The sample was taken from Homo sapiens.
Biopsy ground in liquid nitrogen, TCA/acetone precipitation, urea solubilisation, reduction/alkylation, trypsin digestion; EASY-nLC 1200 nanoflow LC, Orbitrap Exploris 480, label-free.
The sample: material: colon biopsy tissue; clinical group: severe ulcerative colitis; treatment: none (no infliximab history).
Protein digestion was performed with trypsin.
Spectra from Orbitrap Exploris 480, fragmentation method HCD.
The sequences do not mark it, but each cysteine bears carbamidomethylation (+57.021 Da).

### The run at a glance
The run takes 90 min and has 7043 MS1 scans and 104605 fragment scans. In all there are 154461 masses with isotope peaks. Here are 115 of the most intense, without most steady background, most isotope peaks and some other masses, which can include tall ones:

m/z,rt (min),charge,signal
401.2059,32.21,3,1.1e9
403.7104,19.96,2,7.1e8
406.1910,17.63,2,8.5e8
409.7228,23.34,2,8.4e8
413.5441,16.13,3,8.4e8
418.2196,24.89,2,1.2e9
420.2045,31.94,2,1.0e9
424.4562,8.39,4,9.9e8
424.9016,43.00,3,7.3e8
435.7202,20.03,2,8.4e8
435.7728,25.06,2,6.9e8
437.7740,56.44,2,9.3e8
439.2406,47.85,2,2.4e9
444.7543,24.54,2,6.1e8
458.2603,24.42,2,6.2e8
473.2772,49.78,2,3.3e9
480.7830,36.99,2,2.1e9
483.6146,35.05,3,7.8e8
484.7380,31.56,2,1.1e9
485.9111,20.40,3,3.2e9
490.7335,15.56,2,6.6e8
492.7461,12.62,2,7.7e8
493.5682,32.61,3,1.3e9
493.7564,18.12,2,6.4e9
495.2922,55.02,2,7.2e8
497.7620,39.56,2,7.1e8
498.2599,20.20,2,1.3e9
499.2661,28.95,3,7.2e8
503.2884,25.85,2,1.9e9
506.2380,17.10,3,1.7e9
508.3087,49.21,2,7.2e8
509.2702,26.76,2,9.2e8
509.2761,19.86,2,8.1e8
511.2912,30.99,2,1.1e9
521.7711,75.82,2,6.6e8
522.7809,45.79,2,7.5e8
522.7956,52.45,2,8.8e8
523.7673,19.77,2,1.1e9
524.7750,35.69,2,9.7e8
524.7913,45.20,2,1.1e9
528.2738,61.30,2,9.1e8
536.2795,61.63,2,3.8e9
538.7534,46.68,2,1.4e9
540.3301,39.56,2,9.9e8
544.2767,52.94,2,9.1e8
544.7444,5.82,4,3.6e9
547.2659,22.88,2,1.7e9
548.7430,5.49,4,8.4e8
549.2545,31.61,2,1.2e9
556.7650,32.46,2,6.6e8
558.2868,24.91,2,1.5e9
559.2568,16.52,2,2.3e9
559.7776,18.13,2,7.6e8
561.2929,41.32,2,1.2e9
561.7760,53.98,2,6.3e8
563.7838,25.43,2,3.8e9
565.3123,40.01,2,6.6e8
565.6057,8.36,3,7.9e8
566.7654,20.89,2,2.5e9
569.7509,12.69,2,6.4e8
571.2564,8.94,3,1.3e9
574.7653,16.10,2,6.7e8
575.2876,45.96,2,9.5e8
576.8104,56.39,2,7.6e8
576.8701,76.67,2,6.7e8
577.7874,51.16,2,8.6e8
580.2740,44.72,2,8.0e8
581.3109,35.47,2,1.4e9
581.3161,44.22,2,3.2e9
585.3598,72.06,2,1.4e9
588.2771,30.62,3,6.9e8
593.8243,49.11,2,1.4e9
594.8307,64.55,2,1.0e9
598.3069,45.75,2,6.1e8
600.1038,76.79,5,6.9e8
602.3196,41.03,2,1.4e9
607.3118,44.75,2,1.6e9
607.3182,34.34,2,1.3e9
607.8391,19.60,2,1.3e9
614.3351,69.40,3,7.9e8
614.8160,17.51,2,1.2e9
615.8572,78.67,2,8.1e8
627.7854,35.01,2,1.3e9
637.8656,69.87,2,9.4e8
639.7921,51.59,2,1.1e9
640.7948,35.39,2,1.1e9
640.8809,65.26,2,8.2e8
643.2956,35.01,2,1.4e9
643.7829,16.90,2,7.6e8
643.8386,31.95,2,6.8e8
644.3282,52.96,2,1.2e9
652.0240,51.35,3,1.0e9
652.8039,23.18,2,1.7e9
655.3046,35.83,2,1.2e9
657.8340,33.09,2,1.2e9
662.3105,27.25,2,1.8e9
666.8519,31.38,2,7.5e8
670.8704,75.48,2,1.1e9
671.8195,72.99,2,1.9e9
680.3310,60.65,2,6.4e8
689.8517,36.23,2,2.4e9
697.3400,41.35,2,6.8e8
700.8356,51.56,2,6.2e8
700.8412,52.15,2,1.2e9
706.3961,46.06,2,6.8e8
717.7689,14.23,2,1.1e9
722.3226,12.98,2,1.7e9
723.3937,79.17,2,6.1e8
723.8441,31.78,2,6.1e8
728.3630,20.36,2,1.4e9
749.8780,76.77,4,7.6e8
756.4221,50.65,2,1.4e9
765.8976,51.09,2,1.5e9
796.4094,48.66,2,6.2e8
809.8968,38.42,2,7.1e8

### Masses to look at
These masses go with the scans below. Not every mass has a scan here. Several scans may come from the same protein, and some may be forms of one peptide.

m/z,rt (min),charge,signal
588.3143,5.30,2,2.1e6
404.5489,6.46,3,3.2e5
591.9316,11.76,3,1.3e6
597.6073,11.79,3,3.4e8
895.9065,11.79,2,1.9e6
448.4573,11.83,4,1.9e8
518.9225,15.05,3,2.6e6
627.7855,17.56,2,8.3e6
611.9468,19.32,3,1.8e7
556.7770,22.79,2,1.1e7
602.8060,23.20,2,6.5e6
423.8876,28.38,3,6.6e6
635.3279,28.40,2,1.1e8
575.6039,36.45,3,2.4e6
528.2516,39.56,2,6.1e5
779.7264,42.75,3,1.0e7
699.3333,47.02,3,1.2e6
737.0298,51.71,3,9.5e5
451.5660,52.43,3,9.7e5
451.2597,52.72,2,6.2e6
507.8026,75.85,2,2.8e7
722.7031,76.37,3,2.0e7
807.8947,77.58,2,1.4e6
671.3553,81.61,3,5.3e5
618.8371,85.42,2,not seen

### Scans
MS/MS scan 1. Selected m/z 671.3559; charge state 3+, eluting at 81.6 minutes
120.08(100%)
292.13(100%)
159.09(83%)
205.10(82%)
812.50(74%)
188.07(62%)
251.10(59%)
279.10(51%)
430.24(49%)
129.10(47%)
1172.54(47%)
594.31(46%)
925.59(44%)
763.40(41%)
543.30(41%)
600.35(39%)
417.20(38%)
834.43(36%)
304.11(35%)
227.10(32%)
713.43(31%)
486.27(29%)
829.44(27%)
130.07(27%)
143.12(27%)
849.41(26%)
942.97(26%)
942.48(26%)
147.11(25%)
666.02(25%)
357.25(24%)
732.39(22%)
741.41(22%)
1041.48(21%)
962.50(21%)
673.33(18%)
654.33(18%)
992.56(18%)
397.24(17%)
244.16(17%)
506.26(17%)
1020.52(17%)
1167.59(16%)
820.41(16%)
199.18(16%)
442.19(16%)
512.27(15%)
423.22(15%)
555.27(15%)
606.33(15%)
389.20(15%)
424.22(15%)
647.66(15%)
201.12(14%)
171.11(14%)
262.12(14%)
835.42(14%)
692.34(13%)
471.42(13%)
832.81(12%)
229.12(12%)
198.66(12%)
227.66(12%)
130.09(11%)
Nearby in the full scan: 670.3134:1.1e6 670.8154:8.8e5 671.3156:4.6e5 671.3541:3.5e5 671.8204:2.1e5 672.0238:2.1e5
Marked peaks:
| m/z | ion |
|---|---|
| 147.11 | y1 +K |
| 357.25 | y3 +PL |
| 763.40 | y7 |
| 834.43 | y8 +A |
| 1020.52 | y9 +W |
| 1167.59 | y10 +F |
| 942.48 | y16++ |
| 486.27 | b4 |
| 732.39 | b6 +VF |
| 992.56 | b8 +IF |
| 129.10 | y1-H2O |
| 130.09 | y1-NH3 |
| 594.31 | internal FIFW |
| 120.08 | F immonium |
| 159.09 | W immonium |
Suggested sequence: KEDLVFIFWAPESAPLK + a sodium ion in place of a proton (+21.982 Da) (site open)
Confidence: 0.90

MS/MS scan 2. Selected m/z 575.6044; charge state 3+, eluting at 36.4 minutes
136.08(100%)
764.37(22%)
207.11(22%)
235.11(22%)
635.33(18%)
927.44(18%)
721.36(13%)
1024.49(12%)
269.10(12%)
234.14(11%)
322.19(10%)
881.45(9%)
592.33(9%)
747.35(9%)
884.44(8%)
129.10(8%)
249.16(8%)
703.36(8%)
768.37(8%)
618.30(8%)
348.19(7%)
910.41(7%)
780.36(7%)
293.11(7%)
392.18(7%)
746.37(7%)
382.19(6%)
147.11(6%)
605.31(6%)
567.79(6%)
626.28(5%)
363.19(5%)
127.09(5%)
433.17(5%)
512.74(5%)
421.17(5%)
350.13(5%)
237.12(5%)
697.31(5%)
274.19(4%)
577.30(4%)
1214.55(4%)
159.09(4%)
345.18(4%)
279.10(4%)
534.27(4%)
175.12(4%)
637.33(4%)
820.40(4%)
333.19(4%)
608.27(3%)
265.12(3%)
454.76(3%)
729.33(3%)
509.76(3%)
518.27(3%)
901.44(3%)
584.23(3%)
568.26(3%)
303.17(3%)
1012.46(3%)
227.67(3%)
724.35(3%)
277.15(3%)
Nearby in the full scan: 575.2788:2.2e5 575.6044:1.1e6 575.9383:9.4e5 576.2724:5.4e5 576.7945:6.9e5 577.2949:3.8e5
Marked peaks:
| m/z | ion |
|---|---|
| 147.11 | y1 +K |
| 234.14 | y2 +S |
| 363.19 | y3 +E |
| 635.33 | y5 +TK(+43.01) |
| 764.37 | y6 +E |
| 927.44 | y7 +Y |
| 1214.55 | y10 +DAT |
| 235.11 | b2 +YA |
| 348.19 | b3 +L |
| 626.28 | b5 +YD |
| 697.31 | b6 +A |
| 129.10 | y1-H2O |
| 345.18 | y3-H2O |
| 618.30 | y5-NH3 |
| 746.37 | y6-H2O |
| 747.35 | y6-NH3 |
| 910.41 | y7-NH3 |
| 608.27 | b5-H2O |
| 780.36 | b7-H2O |
| 207.11 | a2 |
| 237.12 | internal TY-CO |
| 249.16 | internal LY-CO |
| 265.12 | internal TY |
| 277.15 | internal LY |
| 279.10 | internal YD |
| 293.11 | internal YE |
| 350.13 | internal YDA |
| 392.18 | internal LYD |
| 136.08 | Y immonium |
Suggested sequence: YALYDATYETK(+43.01)ESK
Confidence: 0.90

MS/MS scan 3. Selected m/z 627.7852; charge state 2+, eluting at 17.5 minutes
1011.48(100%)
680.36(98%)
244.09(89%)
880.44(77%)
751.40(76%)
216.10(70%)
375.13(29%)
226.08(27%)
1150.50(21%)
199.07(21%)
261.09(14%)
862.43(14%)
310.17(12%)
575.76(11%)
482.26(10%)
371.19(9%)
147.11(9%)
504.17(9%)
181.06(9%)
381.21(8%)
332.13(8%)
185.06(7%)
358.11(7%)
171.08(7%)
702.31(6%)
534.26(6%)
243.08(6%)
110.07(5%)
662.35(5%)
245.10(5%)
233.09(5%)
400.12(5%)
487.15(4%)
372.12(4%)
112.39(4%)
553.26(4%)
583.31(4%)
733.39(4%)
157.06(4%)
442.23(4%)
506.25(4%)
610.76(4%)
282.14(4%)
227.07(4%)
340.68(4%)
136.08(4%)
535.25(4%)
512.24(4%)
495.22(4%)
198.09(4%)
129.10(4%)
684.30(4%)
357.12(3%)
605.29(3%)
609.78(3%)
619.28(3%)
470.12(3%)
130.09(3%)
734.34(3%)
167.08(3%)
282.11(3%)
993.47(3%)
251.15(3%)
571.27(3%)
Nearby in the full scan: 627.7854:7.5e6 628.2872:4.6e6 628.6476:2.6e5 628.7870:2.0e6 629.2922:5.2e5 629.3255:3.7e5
Marked peaks:
| m/z | ion |
|---|---|
| 147.11 | y1 +K |
| 310.17 | y2 +Y |
| 381.21 | y3 +A |
| 482.26 | y4 +T |
| 583.31 | y5 +T |
| 680.36 | y6 +P |
| 340.68 | y6++ |
| 751.40 | y7 +A |
| 880.44 | y8 +E |
| 1011.48 | y9 +M |
| 244.09 | b2 +NE |
| 375.13 | b3 +M |
| 504.17 | b4 +E |
| 129.10 | y1-H2O |
| 130.09 | y1-NH3 |
| 662.35 | y6-H2O |
| 733.39 | y7-H2O |
| 862.43 | y8-H2O |
| 993.47 | y9-H2O |
| 226.08 | b2-H2O |
| 227.07 | b2-NH3 |
| 357.12 | b3-H2O |
| 358.11 | b3-NH3 |
| 487.15 | b4-NH3 |
| 216.10 | a2 |
| 619.28 | precursor-NH3++ |
| 233.09 | internal EM-CO |
| 243.08 | internal EM-H2O |
| 261.09 | internal EM |
| 332.13 | internal MEA |
| 371.19 | internal APTT |
| 534.26 | internal PTTAY |
| 136.08 | Y immonium |
Suggested sequence: NEMEAPTTAYK
Confidence: 0.99

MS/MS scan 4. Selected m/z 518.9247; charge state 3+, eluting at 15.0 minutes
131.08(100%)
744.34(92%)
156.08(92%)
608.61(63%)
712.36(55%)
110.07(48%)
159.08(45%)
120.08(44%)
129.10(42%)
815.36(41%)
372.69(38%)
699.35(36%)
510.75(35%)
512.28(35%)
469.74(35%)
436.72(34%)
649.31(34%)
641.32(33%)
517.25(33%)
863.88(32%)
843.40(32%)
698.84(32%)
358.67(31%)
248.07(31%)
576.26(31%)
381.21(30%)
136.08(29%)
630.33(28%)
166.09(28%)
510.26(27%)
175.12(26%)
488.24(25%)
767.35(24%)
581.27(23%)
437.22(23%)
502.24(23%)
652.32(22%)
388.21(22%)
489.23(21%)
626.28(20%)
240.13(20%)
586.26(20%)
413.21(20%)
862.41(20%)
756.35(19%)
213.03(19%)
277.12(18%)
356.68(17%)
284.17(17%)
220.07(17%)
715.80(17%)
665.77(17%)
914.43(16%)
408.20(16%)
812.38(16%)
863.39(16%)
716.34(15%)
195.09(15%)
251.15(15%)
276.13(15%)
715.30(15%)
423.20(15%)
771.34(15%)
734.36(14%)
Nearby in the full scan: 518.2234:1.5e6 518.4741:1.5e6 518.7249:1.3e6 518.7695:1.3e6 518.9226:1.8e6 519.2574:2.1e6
Marked peaks:
| m/z | ion |
|---|---|
| 156.08 | y1 +H |
| 284.17 | y2 +K |
| 413.21 | y3 +E |
| 512.28 | y4 +V |
| 641.32 | y5 +E |
| 712.36 | y6 +A |
| 356.68 | y6++ |
| 649.31 | y11++ |
| 698.84 | y12++ +V |
| 734.36 | y13++ +A |
| 159.08 | b2 +SA |
| 581.27 | b6 |
| 843.40 | b8 +YV |
| 914.43 | b9 +A |
| 240.13 | b3-H2O |
| 131.08 | a2 |
| 423.20 | internal VGHE |
| 110.07 | H immonium |
| 136.08 | Y immonium |
| 699.35 | y12++ isotope |
Suggested sequence: SAVGHEYVAEVEKH
Confidence: 0.99

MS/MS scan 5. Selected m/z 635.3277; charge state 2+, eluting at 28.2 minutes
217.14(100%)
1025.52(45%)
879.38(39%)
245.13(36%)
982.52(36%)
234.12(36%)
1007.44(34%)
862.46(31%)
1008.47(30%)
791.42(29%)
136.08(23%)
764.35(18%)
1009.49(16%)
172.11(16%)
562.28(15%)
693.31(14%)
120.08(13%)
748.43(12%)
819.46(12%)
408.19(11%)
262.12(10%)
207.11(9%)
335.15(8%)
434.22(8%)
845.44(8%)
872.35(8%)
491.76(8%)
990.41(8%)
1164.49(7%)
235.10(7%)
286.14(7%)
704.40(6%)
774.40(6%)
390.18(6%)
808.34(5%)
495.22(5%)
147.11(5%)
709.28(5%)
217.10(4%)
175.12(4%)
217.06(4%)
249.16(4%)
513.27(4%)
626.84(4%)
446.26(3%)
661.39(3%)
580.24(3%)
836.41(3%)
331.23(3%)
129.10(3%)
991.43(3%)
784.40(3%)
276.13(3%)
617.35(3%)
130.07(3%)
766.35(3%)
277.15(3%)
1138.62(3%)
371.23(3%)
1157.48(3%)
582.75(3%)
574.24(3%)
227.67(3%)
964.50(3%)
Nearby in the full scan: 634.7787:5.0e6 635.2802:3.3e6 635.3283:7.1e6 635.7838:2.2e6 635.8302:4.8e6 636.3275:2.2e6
Marked peaks:
| m/z | ion |
|---|---|
| 147.11 | y1 +K |
| 331.23 | y3 +AI |
| 446.26 | y4 +D |
| 617.35 | y5 +K(+43.01) |
| 704.40 | y6 +S |
| 791.42 | y7 +S |
| 862.46 | y8 +A |
| 1025.52 | y9 +Y |
| 513.27 | y9++ |
| 1138.62 | y10 +I |
| 245.13 | b2 +MI |
| 408.19 | b3 +Y |
| 562.28 | b10++ |
| 129.10 | y1-H2O |
| 774.40 | y7-NH3 |
| 845.44 | y8-NH3 |
| 217.14 | a2 |
| 249.16 | internal IY-CO |
| 277.15 | internal IY |
| 136.08 | Y immonium |
Suggested sequence: MIYASSK(+43.01)DAIK
Confidence: 0.90

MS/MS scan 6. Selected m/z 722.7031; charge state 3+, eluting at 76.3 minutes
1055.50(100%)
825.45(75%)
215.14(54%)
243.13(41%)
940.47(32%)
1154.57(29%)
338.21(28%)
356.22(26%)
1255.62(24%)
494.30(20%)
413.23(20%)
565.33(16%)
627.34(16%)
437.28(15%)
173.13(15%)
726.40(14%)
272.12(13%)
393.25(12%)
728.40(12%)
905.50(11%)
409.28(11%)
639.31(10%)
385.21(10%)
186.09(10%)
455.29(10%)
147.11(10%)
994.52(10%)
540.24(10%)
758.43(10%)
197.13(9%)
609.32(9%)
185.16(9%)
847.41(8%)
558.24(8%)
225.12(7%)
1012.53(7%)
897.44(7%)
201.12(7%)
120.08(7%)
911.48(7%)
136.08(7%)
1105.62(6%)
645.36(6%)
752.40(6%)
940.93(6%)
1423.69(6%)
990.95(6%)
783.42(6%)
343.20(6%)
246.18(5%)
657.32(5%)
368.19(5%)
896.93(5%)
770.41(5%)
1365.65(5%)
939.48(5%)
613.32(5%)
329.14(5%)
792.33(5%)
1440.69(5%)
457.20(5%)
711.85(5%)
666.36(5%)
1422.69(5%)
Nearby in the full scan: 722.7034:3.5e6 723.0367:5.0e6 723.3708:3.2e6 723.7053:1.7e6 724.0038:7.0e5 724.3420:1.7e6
Marked peaks:
| m/z | ion |
|---|---|
| 147.11 | y1 +K |
| 246.18 | y2 +V |
| 393.25 | y3 +F |
| 197.13 | y3++ |
| 494.30 | y4 +T |
| 565.33 | y5 +A |
| 728.40 | y6 +Y |
| 825.45 | y7 +P |
| 413.23 | y7++ |
| 940.47 | y8 +D |
| 1055.50 | y9 +D |
| 1154.57 | y10 +V |
| 1255.62 | y11 +T |
| 1440.69 | y13 +GQ |
| 243.13 | b2 +EI |
| 356.22 | b3 +L |
| 455.29 | b4 +V |
| 627.34 | b6 +GD |
| 726.40 | b7 +V |
| 783.42 | b8 +G |
| 911.48 | b9 +Q |
| 1012.53 | b10 +T |
| 1365.65 | y12-H2O |
| 1422.69 | y13-H2O |
| 711.85 | y13-H2O++ |
| 847.41 | y16-H2O++ |
| 896.93 | y17-H2O++ |
| 897.44 | y17-NH3++ |
| 225.12 | b2-H2O |
| 338.21 | b3-H2O |
| 437.28 | b4-H2O |
| 609.32 | b6-H2O |
| 994.52 | b10-H2O |
| 215.14 | a2 |
| 173.13 | internal TV-CO |
| 186.09 | internal GQ |
| 201.12 | internal TV |
| 272.12 | internal VGD |
| 329.14 | internal GDVG |
| 385.21 | internal LVGD |
| 120.08 | F immonium |
| 136.08 | Y immonium |
| 1423.69 | y13-H2O isotope |
Suggested sequence: EILVGDVGQTVDDPYATFVK
Confidence: 0.99

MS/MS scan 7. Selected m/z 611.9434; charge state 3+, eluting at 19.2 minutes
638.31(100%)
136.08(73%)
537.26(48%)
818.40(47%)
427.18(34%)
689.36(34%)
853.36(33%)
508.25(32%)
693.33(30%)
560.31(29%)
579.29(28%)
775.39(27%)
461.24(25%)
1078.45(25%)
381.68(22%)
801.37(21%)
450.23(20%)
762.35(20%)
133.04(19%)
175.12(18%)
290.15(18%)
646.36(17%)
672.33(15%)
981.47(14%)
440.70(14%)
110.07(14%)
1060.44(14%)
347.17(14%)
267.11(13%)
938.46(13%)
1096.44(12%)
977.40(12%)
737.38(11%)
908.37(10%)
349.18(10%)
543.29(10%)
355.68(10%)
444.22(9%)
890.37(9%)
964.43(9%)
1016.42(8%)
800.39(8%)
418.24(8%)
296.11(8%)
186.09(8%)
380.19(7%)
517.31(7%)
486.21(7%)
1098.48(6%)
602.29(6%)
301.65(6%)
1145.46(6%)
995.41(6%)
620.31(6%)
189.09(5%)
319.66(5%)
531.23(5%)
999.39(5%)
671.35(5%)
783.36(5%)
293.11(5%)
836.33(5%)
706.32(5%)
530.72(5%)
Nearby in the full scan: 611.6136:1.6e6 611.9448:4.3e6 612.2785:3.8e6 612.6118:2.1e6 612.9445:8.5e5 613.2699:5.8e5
Marked peaks:
| m/z | ion |
|---|---|
| 175.12 | y1 +R |
| 290.15 | y2 +D |
| 461.24 | y3 +K(+43.01) |
| 560.31 | y4 +V |
| 689.36 | y5 +E |
| 818.40 | y6 +E |
| 981.47 | y7 +Y |
| 267.11 | b2 +HE |
| 380.19 | b3 +L |
| 508.25 | b4 +Q |
| 579.29 | b5 +A |
| 693.33 | b6 +N |
| 347.17 | b6++ |
| 853.36 | b7 +C |
| 427.18 | b7++ |
| 1016.42 | b8 +Y |
| 1145.46 | b9 +E |
| 444.22 | y3-NH3 |
| 543.29 | y4-NH3 |
| 671.35 | y5-H2O |
| 672.33 | y5-NH3 |
| 800.39 | y6-H2O |
| 801.37 | y6-NH3 |
| 964.43 | y7-NH3 |
| 836.33 | b7-NH3 |
| 999.39 | b8-NH3 |
| 186.09 | internal AN |
| 293.11 | internal YE |
| 110.07 | H immonium |
| 133.04 | C(cam) immonium |
| 136.08 | Y immonium |
Suggested sequence: HELQANCYEEVK(+43.01)DR
Confidence: 0.90

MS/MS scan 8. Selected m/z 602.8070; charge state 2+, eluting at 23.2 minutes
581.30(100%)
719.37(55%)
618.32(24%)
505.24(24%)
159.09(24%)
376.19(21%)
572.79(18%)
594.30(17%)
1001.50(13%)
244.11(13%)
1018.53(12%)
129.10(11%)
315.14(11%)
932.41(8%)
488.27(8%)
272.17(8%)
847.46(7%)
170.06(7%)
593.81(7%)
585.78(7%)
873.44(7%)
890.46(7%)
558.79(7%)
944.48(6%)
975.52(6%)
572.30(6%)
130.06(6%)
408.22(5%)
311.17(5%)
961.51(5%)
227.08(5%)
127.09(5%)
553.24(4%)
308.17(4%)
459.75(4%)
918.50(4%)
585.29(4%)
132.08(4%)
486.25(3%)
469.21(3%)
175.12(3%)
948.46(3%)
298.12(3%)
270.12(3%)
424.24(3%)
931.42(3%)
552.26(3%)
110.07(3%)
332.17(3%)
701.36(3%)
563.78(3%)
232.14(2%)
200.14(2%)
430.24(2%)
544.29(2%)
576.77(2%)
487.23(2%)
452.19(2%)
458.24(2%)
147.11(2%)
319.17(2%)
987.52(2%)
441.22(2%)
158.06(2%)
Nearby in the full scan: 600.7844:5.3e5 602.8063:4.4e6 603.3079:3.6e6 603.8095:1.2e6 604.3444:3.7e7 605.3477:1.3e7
Marked peaks:
| m/z | ion |
|---|---|
| 175.12 | y1 +R |
| 232.14 | y2 +G |
| 319.17 | y3 +S |
| 376.19 | y4 +G |
| 505.24 | y5 +E |
| 618.32 | y6 +I |
| 719.37 | y7 +T |
| 890.46 | y8 +K(+43.01) |
| 961.51 | y9 +A |
| 1018.53 | y10 +G |
| 244.11 | b2 +WG |
| 315.14 | b3 +A |
| 486.25 | b4 +K(+43.01) |
| 487.23 | y5-H2O |
| 701.36 | y7-H2O |
| 873.44 | y8-NH3 |
| 944.48 | y9-NH3 |
| 1001.50 | y10-NH3 |
| 469.21 | b4-NH3 |
| 159.09 | W immonium |
Suggested sequence: WGAK(+43.01)TIEGSGR
Confidence: 0.90

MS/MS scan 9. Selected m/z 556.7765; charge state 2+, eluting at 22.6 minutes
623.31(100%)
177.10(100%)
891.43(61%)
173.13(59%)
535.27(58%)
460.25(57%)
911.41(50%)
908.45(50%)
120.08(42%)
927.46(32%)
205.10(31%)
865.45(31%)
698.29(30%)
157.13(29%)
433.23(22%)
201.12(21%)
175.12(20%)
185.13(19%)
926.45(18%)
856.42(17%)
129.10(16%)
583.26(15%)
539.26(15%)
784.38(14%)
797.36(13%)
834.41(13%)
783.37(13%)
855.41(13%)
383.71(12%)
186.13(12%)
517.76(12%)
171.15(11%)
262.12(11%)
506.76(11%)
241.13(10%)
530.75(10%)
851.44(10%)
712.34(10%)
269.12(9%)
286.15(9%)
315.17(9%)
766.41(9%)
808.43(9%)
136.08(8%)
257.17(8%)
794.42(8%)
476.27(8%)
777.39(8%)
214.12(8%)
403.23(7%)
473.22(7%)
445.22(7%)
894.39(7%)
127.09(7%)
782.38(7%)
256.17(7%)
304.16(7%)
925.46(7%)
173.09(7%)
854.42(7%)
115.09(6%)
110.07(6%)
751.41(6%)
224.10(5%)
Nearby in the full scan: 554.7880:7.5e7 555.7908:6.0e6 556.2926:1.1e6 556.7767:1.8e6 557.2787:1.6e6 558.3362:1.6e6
Marked peaks:
| m/z | ion |
|---|---|
| 175.12 | y1 +R |
| 304.16 | y2 +E |
| 403.23 | y3 +V |
| 460.25 | y4 +G |
| 623.31 | y5 +Y |
| 794.42 | y6 +K(+43.01) |
| 851.44 | y7 +G |
| 908.45 | y8 +G |
| 205.10 | b2 +GF |
| 262.12 | b3 +G |
| 286.15 | y2-H2O |
| 777.39 | y6-NH3 |
| 834.41 | y7-NH3 |
| 891.43 | y8-NH3 |
| 473.22 | b5-NH3 |
| 177.10 | a2 |
| 120.08 | F immonium |
| 136.08 | Y immonium |
Suggested sequence: GFGGK(+43.01)YGVER
Confidence: 0.90

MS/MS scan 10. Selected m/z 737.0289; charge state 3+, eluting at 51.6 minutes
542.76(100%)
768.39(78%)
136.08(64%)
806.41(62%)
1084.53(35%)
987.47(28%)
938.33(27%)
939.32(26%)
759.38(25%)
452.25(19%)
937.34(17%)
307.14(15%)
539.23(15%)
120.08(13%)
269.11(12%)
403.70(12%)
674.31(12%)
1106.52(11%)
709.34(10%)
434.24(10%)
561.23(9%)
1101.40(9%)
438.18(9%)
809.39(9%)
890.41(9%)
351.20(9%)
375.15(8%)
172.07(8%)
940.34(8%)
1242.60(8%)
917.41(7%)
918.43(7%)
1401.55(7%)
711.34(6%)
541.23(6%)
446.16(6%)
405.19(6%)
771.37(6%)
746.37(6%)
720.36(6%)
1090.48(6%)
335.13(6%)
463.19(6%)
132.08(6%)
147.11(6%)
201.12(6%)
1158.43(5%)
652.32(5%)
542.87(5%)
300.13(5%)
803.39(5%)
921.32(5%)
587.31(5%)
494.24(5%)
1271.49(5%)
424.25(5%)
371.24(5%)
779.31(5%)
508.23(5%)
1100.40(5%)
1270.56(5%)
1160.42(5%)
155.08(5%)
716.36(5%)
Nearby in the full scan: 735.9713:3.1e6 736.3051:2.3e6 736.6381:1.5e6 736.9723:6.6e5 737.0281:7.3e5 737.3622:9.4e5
Marked peaks:
| m/z | ion |
|---|---|
| 371.24 | y3 +PVR |
| 587.31 | y5 +SE |
| 716.36 | y6 +E |
| 803.39 | y7 +S |
| 890.41 | y8 +S |
| 987.47 | y9 +P |
| 494.24 | y9++ |
| 1084.53 | y10 +P |
| 542.76 | y10++ |
| 1242.60 | y12 +GT |
| 768.39 | y15++ +PPV |
| 201.12 | b2 +IS |
| 674.31 | b6 |
| 771.37 | b7 +P |
| 711.34 | y14-NH3++ |
| 759.38 | y15-H2O++ |
| 351.20 | internal PPVG |
| 375.15 | internal SSEA |
| 452.25 | internal PPVGT |
Suggested sequence: ISSEAWPPVGTPPSSESEPVR
Confidence: 0.99

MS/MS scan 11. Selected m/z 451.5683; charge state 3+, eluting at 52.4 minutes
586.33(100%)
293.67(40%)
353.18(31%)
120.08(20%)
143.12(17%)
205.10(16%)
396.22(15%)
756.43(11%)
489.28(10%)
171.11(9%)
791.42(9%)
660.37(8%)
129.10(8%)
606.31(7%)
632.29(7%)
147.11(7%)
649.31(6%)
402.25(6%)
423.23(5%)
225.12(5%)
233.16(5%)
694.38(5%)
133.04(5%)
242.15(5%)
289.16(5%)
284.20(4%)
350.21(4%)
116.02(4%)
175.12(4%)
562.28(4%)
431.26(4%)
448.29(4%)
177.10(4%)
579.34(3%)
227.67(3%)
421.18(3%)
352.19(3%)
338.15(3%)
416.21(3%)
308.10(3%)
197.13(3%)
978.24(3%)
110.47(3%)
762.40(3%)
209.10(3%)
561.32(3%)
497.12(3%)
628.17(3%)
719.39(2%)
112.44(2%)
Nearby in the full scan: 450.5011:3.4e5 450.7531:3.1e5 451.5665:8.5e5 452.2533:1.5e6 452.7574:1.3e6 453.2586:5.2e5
Marked peaks:
| m/z | ion |
|---|---|
| 147.11 | y1 +K |
| 562.28 | y4 +EDK(+43.01) |
| 649.31 | y5 +S |
| 762.40 | y6 +L |
| 171.11 | b2 +AV |
| 284.20 | b3 +L |
| 431.26 | b4 +F |
| 129.10 | y1-H2O |
| 416.21 | y3-NH3 |
| 632.29 | y5-NH3 |
| 143.12 | a2 |
| 120.08 | F immonium |
| 133.04 | C(cam) immonium |
Suggested sequence: AVLFCLSEDK(+43.01)K
Confidence: 0.75

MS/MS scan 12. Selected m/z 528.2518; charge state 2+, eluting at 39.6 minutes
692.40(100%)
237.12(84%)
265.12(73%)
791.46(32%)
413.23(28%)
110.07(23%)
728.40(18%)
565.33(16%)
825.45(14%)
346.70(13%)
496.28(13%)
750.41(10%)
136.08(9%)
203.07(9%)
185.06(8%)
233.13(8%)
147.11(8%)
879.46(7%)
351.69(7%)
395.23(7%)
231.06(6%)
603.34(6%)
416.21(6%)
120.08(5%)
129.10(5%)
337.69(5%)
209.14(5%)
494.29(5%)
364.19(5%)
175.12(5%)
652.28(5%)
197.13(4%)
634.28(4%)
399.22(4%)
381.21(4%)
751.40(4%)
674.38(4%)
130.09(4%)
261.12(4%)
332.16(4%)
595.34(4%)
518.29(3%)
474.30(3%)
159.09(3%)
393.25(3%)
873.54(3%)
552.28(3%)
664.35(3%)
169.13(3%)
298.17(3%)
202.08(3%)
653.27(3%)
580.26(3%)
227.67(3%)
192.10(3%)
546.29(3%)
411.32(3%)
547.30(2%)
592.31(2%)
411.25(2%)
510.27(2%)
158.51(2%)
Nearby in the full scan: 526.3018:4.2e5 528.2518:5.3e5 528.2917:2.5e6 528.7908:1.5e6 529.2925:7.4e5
Against scan 6, the neutral mass is about 1110.60 Da lighter. Recurring here: that scan's y1, y3, y4, y5, y6, y7 and y7++.
Marked peaks:
| m/z | ion |
|---|---|
| 147.11 | y1 +K |
| 393.25 | y3 +FV |
| 494.29 | y4 +T |
| 565.33 | y5 +A |
| 728.40 | y6 +Y |
| 825.45 | y7 +P |
| 413.23 | y7++ |
| 231.06 | b2 +DD |
| 129.10 | y1-H2O |
| 130.09 | y1-NH3 |
| 203.07 | a2 |
| 120.08 | F immonium |
| 136.08 | Y immonium |
Suggested sequence: DDPYATFVK
Confidence: 0.99

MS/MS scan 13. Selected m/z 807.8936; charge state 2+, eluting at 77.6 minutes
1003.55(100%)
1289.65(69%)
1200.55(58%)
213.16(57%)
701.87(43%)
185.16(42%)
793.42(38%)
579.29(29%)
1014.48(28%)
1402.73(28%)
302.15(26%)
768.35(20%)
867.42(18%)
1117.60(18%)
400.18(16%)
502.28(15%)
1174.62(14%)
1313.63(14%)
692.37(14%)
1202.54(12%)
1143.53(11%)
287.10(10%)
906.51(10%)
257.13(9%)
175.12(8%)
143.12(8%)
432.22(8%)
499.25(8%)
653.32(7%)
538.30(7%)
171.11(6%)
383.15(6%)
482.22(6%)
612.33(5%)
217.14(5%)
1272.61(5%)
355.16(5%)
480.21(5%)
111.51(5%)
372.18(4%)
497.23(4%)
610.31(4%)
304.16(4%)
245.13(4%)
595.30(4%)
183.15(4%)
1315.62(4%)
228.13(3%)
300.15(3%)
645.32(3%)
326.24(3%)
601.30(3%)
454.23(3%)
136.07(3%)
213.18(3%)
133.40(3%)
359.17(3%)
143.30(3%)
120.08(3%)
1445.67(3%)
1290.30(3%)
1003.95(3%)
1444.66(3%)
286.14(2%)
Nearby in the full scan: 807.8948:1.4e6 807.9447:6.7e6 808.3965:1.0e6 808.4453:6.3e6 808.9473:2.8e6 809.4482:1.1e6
Marked peaks:
| m/z | ion |
|---|---|
| 175.12 | y1 +R |
| 538.30 | y4 +YTV |
| 653.32 | y5 +D |
| 768.35 | y6 +D |
| 867.42 | y7 +V |
| 1014.48 | y8 +F |
| 1143.53 | y9 +E |
| 1200.55 | y10 +G |
| 1313.63 | y11 +L |
| 1444.66 | y12 +M |
| 171.11 | b2 +GL |
| 302.15 | b3 +M |
| 601.30 | b6 +LGE |
| 143.12 | a2 |
| 300.15 | internal LGE |
| 120.08 | F immonium |
| 136.07 | Y immonium |
| 1445.67 | y12 isotope |
Suggested sequence: GLMLGEFVDDYTVR
Confidence: 0.99

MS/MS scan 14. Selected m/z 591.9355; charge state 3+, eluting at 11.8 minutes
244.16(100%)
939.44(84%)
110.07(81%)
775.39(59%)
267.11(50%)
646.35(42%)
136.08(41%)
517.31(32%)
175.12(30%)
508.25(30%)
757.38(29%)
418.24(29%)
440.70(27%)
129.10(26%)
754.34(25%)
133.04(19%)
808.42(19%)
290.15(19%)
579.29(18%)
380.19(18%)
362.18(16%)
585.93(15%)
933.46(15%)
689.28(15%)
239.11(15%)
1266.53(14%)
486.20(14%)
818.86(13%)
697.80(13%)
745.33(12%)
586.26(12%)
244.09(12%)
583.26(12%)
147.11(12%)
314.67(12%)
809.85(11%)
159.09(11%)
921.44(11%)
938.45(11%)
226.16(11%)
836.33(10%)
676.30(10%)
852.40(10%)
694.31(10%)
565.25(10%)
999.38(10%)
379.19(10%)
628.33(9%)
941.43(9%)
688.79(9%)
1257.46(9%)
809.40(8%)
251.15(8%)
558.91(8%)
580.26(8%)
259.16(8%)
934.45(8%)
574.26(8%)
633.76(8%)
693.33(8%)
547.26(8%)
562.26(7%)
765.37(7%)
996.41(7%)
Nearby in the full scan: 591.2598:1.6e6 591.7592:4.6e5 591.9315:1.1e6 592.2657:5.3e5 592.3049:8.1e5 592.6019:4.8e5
Against scan 7, this peptide measures about 60.02 Da lighter. Shared peaks include scan 7's b2, b3, b4, b5, y1 and y2.
Marked peaks:
| m/z | ion |
|---|---|
| 175.12 | y1 +R |
| 290.15 | y2 +D |
| 418.24 | y3 +K |
| 517.31 | y4 +V |
| 259.16 | y4++ |
| 646.35 | y5 +E |
| 775.39 | y6 +E |
| 938.45 | y7 +Y |
| 1266.53 | y10 +AN(-17.03)C |
| 697.80 | y11++ +Q |
| 754.34 | y12++ +L |
| 818.86 | y13++ +E |
| 267.11 | b2 +HE |
| 380.19 | b3 +L |
| 508.25 | b4 +Q |
| 579.29 | b5 +A |
| 676.30 | b6 +N(-17.03) |
| 836.33 | b7 +C |
| 314.67 | y5-H2O++ |
| 757.38 | y6-H2O |
| 379.19 | y6-H2O++ |
| 688.79 | y11-H2O++ |
| 689.28 | y11-NH3++ |
| 745.33 | y12-H2O++ |
| 809.85 | y13-H2O++ |
| 362.18 | b3-H2O |
| 562.26 | b5-NH3 |
| 239.11 | a2 |
| 585.93 | precursor-H2O+++ |
| 586.26 | precursor-NH3+++ |
| 110.07 | H immonium |
| 133.04 | C(cam) immonium |
| 136.08 | Y immonium |
Suggested sequence: HELQAN(-17.03)CYEEVKDR
Confidence: 0.75

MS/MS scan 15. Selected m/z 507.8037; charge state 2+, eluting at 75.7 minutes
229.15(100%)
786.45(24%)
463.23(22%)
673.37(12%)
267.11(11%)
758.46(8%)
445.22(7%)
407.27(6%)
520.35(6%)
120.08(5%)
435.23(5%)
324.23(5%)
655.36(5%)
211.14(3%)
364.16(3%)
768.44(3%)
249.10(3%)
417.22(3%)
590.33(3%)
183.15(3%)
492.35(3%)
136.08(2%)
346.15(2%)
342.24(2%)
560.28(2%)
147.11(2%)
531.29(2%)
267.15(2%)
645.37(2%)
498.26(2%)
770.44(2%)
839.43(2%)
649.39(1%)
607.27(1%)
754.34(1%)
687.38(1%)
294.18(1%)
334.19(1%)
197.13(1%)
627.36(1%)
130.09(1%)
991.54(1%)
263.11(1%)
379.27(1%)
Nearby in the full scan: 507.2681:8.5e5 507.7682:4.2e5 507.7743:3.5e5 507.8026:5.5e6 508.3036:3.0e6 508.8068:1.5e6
Marked peaks:
| m/z | ion |
|---|---|
| 229.15 | y2 +PI |
| 342.24 | y3 +L |
| 267.11 | b2 +EH |
| 364.16 | b3 +P |
| 463.23 | b4 +V |
| 560.28 | b5 +P |
| 673.37 | b6 +L |
| 786.45 | b7 +L |
| 211.14 | y2-H2O |
| 324.23 | y3-H2O |
| 249.10 | b2-H2O |
| 346.15 | b3-H2O |
| 445.22 | b4-H2O |
| 655.36 | b6-H2O |
| 768.44 | b7-H2O |
| 435.23 | a4 |
| 645.37 | a6 |
| 758.46 | a7 |
| 197.13 | internal PV |
| 294.18 | internal PVP |
| 334.19 | internal HPV |
| 407.27 | internal PVPL |
| 520.35 | internal PVPLL |
Suggested sequence: EHPVPLLPI
Confidence: 0.99

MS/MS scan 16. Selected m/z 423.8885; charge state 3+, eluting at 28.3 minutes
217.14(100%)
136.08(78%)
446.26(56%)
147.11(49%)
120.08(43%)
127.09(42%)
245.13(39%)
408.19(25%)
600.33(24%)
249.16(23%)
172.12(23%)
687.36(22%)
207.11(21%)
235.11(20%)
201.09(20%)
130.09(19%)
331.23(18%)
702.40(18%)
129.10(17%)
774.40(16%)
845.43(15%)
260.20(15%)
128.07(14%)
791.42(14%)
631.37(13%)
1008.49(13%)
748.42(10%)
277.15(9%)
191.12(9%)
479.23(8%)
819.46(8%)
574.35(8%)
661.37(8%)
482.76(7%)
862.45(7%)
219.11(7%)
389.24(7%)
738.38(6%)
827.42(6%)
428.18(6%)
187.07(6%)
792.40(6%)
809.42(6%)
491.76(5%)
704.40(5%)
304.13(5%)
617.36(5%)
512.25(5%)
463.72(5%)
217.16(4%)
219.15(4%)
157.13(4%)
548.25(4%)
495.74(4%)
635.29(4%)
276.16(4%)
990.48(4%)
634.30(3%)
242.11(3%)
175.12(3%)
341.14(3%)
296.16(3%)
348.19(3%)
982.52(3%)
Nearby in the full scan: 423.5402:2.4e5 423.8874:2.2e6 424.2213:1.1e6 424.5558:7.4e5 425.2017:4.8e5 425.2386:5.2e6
The same neutral mass as scan 5, in a different charge state and at about the same time. Shared peaks include that scan's b3, y1, y3, y4, y5, y6, y7 and y8.
Marked peaks:
| m/z | ion |
|---|---|
| 147.11 | y1 +K |
| 260.20 | y2 +I |
| 331.23 | y3 +A |
| 446.26 | y4 +D |
| 617.36 | y5 +K(+43.01) |
| 704.40 | y6 +S |
| 791.42 | y7 +S |
| 862.45 | y8 +A |
| 245.13 | b2 +MI |
| 408.19 | b3 +Y |
| 479.23 | b4 +A |
| 129.10 | y1-H2O |
| 130.09 | y1-NH3 |
| 600.33 | y5-NH3 |
| 687.36 | y6-NH3 |
| 774.40 | y7-NH3 |
| 845.43 | y8-NH3 |
| 1008.49 | y9-NH3 |
| 548.25 | b5-H2O |
| 635.29 | b6-H2O |
| 217.14 | a2 |
| 187.07 | internal DA |
| 207.11 | internal YA-CO |
| 235.11 | internal YA |
| 249.16 | internal IY-CO |
| 277.15 | internal IY |
| 348.19 | internal IYA |
| 136.08 | Y immonium |
Suggested sequence: MIYASSK(+43.01)DAIK
Confidence: 0.90

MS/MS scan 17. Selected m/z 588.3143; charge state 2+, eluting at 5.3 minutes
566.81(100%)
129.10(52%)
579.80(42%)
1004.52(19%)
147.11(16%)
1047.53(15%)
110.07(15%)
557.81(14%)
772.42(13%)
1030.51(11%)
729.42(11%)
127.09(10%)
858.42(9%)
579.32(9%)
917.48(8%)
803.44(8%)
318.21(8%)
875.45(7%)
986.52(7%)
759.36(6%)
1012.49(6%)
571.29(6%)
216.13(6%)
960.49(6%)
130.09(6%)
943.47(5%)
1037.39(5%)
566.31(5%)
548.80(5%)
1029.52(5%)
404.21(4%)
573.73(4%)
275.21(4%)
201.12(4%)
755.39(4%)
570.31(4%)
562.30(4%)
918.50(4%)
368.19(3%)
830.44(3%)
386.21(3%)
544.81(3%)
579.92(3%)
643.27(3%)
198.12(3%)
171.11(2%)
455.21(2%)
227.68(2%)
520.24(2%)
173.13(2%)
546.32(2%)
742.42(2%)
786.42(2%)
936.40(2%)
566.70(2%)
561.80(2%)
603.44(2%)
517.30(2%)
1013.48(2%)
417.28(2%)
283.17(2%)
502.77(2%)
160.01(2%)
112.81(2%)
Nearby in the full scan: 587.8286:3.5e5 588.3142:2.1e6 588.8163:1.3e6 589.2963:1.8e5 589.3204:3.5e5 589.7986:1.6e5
Marked peaks:
| m/z | ion |
|---|---|
| 147.11 | y1 +K |
| 318.21 | y2 +K(+43.01) |
| 417.28 | y3 +V |
| 546.32 | y4 +E |
| 772.42 | y6 +PE |
| 960.49 | y8 +ST |
| 1047.53 | y9 +S |
| 216.13 | b2 +KS |
| 404.21 | b4 +ST |
| 759.36 | b7 +PEE |
| 858.42 | b8 +V |
| 1029.52 | b9 +K(+43.01) |
| 129.10 | y1-H2O |
| 130.09 | y1-NH3 |
| 755.39 | y6-NH3 |
| 943.47 | y8-NH3 |
| 1030.51 | y9-NH3 |
| 198.12 | b2-H2O |
| 386.21 | b4-H2O |
| 1012.49 | b9-NH3 |
| 579.32 | precursor-H2O++ |
| 579.80 | precursor-NH3++ |
| 455.21 | internal PEEV |
Suggested sequence: KSSTPEEVK(+43.01)K
Confidence: 0.90

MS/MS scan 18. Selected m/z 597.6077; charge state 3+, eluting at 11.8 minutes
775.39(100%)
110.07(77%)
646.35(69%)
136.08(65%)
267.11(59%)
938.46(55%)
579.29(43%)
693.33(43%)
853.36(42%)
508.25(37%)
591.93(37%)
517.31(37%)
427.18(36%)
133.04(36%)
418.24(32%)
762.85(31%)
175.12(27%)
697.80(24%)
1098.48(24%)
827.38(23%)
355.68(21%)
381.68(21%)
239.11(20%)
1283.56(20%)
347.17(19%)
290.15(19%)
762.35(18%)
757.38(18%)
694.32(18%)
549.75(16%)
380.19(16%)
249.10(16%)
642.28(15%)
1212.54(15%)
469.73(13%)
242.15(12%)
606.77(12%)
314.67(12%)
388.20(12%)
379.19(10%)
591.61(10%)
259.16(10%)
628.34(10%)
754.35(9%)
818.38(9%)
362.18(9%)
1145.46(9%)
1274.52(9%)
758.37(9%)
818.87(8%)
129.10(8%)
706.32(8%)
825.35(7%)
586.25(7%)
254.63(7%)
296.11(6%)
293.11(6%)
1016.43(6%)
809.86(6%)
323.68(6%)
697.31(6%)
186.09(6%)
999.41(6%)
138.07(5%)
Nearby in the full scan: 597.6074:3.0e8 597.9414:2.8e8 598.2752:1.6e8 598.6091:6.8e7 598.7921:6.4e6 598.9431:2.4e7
Against scan 7, this peptide measures about 43.01 Da lighter. The peaks in common include that scan's b6, b6++, b7, b7++, b8, b9, y1 and y2. Moved by the same mass: scan 7's y3 to 418.24, y4 to 517.31, y5 to 646.35, y6 to 775.39, y7 to 938.46.
Marked peaks:
| m/z | ion |
|---|---|
| 175.12 | y1 +R |
| 290.15 | y2 +D |
| 418.24 | y3 +K |
| 517.31 | y4 +V |
| 259.16 | y4++ |
| 646.35 | y5 +E |
| 323.68 | y5++ |
| 775.39 | y6 +E |
| 388.20 | y6++ |
| 938.46 | y7 +Y |
| 469.73 | y7++ |
| 1098.48 | y8 +C |
| 549.75 | y8++ |
| 1212.54 | y9 +N |
| 606.77 | y9++ |
| 1283.56 | y10 +A |
| 642.28 | y10++ |
| 706.32 | y11++ +Q |
| 762.85 | y12++ +L |
| 827.38 | y13++ +E |
| 267.11 | b2 +HE |
| 380.19 | b3 +L |
| 508.25 | b4 +Q |
| 254.63 | b4++ |
| 579.29 | b5 +A |
| 693.33 | b6 +N |
| 347.17 | b6++ |
| 853.36 | b7 +C |
| 427.18 | b7++ |
| 1016.43 | b8 +Y |
| 1145.46 | b9 +E |
| 1274.52 | b10 +E |
| 628.34 | y5-H2O |
| 314.67 | y5-H2O++ |
| 757.38 | y6-H2O |
| 758.37 | y6-NH3 |
| 379.19 | y6-H2O++ |
| 697.31 | y11-H2O++ |
| 697.80 | y11-NH3++ |
| 754.35 | y12-NH3++ |
| 818.38 | y13-H2O++ |
| 818.87 | y13-NH3++ |
| 249.10 | b2-H2O |
| 362.18 | b3-H2O |
| 999.41 | b8-NH3 |
| 239.11 | a2 |
| 591.61 | precursor-H2O+++ |
| 591.93 | precursor-NH3+++ |
| 186.09 | internal AN |
| 242.15 | internal LQ |
| 293.11 | internal YE |
| 110.07 | H immonium |
| 133.04 | C(cam) immonium |
| 136.08 | Y immonium |
Suggested sequence: HELQANCYEEVKDR
Confidence: 0.99

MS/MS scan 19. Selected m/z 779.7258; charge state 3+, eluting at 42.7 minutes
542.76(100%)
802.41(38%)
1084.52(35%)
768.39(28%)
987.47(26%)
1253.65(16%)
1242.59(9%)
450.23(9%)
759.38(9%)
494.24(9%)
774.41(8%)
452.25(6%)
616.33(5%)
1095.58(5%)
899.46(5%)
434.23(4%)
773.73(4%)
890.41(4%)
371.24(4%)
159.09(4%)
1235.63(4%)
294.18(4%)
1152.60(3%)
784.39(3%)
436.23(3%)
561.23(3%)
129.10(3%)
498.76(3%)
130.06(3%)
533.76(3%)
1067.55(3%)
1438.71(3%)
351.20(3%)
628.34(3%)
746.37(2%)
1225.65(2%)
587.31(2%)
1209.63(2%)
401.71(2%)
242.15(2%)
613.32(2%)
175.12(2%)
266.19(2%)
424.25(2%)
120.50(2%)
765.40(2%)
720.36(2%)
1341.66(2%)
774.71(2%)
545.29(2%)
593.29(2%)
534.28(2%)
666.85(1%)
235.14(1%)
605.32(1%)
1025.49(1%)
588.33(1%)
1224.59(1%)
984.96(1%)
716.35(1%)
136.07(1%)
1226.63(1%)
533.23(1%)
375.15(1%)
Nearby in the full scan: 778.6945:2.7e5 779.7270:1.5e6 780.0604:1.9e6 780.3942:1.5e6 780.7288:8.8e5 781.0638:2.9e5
Against scan 10, this peptide measures about 128.09 Da heavier. Shared peaks include scan 10's y6, y8, y9, y9++, y10, y10++, y12 and y15++. Moved by the same mass: scan 10's b6 to 802.41 (b7 here), b7 to 899.46 (b8 here).
Marked peaks:
| m/z | ion |
|---|---|
| 175.12 | y1 +R |
| 371.24 | y3 +PV |
| 587.31 | y5 +SE |
| 716.35 | y6 +E |
| 890.41 | y8 +SS |
| 987.47 | y9 +P |
| 494.24 | y9++ |
| 1084.52 | y10 +P |
| 542.76 | y10++ |
| 593.29 | y11++ +T |
| 1242.59 | y12 +G |
| 1341.66 | y13 +V |
| 1438.71 | y14 +P |
| 768.39 | y15++ +P |
| 545.29 | b5 |
| 616.33 | b6 +A |
| 802.41 | b7 +W |
| 401.71 | b7++ |
| 899.46 | b8 +P |
| 450.23 | b8++ |
| 498.76 | b9++ +P |
| 1095.58 | b10 +V |
| 1152.60 | b11 +G |
| 1253.65 | b12 +T |
| 533.76 | y10-H2O++ |
| 1224.59 | y12-H2O |
| 784.39 | b7-H2O |
| 1235.63 | b12-H2O |
| 666.85 | b13-H2O++ |
| 759.38 | b15-NH3++ |
| 774.41 | a7 |
| 1225.65 | a12 |
| 773.73 | precursor-H2O+++ |
| 294.18 | internal PPV |
| 351.20 | internal PPVG |
| 375.15 | internal SSEA |
| 452.25 | internal PPVGT |
| 159.09 | W immonium |
Suggested sequence: KISSEAWPPVGTPPSSESEPVR
Confidence: 0.99

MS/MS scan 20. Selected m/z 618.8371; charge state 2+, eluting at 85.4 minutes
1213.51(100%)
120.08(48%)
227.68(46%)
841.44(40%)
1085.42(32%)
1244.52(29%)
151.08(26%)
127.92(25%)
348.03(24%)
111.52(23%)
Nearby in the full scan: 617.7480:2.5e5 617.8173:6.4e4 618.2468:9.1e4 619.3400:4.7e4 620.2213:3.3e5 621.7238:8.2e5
Marked peaks:
| m/z | ion |
|---|---|
| 841.44 | y7 |
Suggested sequence: AAPREEPLTPR
Confidence: 0.60

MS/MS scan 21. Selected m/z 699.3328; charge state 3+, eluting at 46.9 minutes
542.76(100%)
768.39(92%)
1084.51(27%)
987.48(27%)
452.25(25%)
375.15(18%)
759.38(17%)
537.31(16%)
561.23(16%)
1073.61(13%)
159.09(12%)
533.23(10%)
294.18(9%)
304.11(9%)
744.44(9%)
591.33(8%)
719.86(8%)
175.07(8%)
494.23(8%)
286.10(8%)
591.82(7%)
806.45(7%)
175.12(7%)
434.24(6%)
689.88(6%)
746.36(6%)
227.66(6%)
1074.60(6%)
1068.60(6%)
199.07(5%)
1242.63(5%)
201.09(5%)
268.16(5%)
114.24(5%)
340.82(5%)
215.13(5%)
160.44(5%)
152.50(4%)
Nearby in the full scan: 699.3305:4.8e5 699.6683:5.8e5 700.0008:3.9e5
Compared with scan 10, this peptide measures about 113.09 Da lighter. Shared peaks include scan 10's y9, y9++, y10, y10++ and y15++. Shifted by that mass: that scan's b6 to 561.23 (b5 here).
Marked peaks:
| m/z | ion |
|---|---|
| 175.12 | y1 +R |
| 987.48 | y9 |
| 494.23 | y9++ |
| 1084.51 | y10 +P |
| 542.76 | y10++ |
| 719.86 | y14++ |
| 768.39 | y15++ +P |
| 175.07 | b2 +SS |
| 304.11 | b3 +E |
| 375.15 | b4 +A |
| 561.23 | b5 +W |
| 759.38 | y15-H2O++ |
| 286.10 | b3-H2O |
| 533.23 | a5 |
| 201.09 | internal EA |
| 294.18 | internal PPV |
| 452.25 | internal PPVGT |
| 159.09 | W immonium |
Suggested sequence: SSEAWPPVGTPPSSESEPVR
Confidence: 0.90

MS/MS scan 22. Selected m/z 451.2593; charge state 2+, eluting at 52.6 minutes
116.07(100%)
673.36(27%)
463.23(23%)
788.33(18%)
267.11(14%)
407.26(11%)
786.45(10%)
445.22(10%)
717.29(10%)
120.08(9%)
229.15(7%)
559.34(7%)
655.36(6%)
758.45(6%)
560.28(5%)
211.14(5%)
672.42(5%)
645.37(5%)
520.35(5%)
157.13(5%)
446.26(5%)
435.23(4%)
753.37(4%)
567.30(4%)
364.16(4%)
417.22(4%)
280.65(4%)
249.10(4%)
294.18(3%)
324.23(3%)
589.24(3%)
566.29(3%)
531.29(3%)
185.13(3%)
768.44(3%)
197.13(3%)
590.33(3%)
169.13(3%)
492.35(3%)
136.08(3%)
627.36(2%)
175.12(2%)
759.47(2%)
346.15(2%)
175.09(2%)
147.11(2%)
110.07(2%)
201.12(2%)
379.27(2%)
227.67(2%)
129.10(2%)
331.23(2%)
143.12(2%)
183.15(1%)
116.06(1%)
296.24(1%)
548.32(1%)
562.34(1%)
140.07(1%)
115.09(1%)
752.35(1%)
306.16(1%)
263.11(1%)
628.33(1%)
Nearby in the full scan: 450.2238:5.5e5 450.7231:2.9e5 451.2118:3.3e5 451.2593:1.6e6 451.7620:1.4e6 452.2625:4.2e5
Against scan 15, this peptide measures about 113.09 Da lighter. Shared peaks include scan 15's b2, b3, b4, b5, b6 and b7. Moved by the same mass: scan 15's y2 to 116.07 (y1 here), y3 to 229.15 (y2 here).
Marked peaks:
| m/z | ion |
|---|---|
| 116.07 | y1 +P |
| 229.15 | y2 +L |
| 267.11 | b2 +EH |
| 364.16 | b3 +P |
| 463.23 | b4 +V |
| 560.28 | b5 +P |
| 280.65 | b5++ |
| 673.36 | b6 +L |
| 786.45 | b7 +L |
| 211.14 | y2-H2O |
| 324.23 | y3-H2O |
| 249.10 | b2-H2O |
| 346.15 | b3-H2O |
| 445.22 | b4-H2O |
| 655.36 | b6-H2O |
| 768.44 | b7-H2O |
| 435.23 | a4 |
| 645.37 | a6 |
| 758.45 | a7 |
| 169.13 | internal PV-CO |
| 197.13 | internal PV |
| 294.18 | internal PVP |
| 407.26 | internal PVPL |
| 520.35 | internal PVPLL |
| 110.07 | H immonium |
Suggested sequence: EHPVPLLP
Confidence: 0.99

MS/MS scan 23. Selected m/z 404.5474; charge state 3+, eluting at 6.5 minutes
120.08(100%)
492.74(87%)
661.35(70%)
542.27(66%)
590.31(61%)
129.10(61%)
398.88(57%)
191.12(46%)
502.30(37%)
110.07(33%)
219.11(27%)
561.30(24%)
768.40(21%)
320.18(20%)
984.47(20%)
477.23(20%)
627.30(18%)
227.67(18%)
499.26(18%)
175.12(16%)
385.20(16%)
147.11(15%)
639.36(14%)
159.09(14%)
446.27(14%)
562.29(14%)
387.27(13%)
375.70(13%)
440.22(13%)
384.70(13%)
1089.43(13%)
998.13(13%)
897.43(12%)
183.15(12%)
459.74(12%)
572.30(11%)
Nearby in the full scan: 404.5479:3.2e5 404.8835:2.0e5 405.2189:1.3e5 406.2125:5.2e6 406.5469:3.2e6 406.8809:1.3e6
Marked peaks:
| m/z | ion |
|---|---|
| 175.12 | y1 +R |
| 387.27 | y3 +VL |
| 502.30 | y4 +D |
| 639.36 | y5 +H |
| 320.18 | y5++ |
| 768.40 | y6 +E |
| 384.70 | y6++ |
| 897.43 | y7 +E |
| 984.47 | y8 +S |
| 492.74 | y8++ |
| 542.27 | y9++ +V |
| 375.70 | y6-H2O++ |
| 440.22 | y7-H2O++ |
| 398.88 | precursor-NH3+++ |
| 110.07 | H immonium |
Suggested sequence: KVSEEHDVLR
Confidence: 0.99

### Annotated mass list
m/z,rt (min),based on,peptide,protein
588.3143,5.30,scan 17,KSSTPEEVK(+43.01)K,CFL1
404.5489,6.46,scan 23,KVSEEHDVLR,HCLS1
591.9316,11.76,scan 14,HELQAN(-17.03)CYEEVKDR (uncertain),"CFL1, if the peptide is right"
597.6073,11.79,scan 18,HELQANCYEEVKDR,CFL1
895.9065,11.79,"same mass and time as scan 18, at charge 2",HELQANCYEEVKDR,CFL1
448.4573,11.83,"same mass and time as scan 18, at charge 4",HELQANCYEEVKDR,CFL1
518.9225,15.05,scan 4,SAVGHEYVAEVEKH,HCLS1
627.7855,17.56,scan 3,NEMEAPTTAYK,HCLS1
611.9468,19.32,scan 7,HELQANCYEEVK(+43.01)DR,CFL1
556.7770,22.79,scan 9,GFGGK(+43.01)YGVER,HCLS1
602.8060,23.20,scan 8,WGAK(+43.01)TIEGSGR,HCLS1
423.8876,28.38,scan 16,MIYASSK(+43.01)DAIK,CFL1 (or a close relative)
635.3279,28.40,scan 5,MIYASSK(+43.01)DAIK,CFL1 (or a close relative)
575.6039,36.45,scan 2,YALYDATYETK(+43.01)ESK,CFL1 (or a close relative)
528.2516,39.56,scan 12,DDPYATFVK,CFL1
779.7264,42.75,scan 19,KISSEAWPPVGTPPSSESEPVR,HCLS1
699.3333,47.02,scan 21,SSEAWPPVGTPPSSESEPVR,HCLS1
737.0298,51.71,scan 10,ISSEAWPPVGTPPSSESEPVR,HCLS1
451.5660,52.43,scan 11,AVLFCLSEDK(+43.01)K (uncertain),"CFL1, if the peptide is right"
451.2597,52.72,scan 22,EHPVPLLP,HCLS1
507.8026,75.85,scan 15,EHPVPLLPI,HCLS1
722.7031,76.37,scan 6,EILVGDVGQTVDDPYATFVK,CFL1
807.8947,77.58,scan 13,GLMLGEFVDDYTVR,PSMD14
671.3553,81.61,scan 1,"KEDLVFIFWAPESAPLK and a sodium ion in place of a proton (+21.982 Da), position not fixed by the fragments",CFL1 (or a close relative)
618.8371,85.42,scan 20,AAPREEPLTPR (uncertain),"INPPL1, if the peptide is right"

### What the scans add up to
- Scans 1, 2, 5, 6, 7, 12, 16, 17 and 18: 7 peptides of Cofilin-1 (CFL1, P23528). These scans cover residues 22-31, 54-73, 82-112, 115-125 and 133-146 of its 166 residues. 3 of the peptides could also come from a close relative. Scans 11 and 14 may belong here too.
- Scans 3, 4, 8, 9, 10, 15, 19, 21, 22 and 23: 10 peptides of Hematopoietic lineage cell-specific protein (HCLS1, P14317). These scans cover residues 38-48, 60-69, 97-110, 119-128, 213-223, 297-318 and 322-330 of its 486 residues.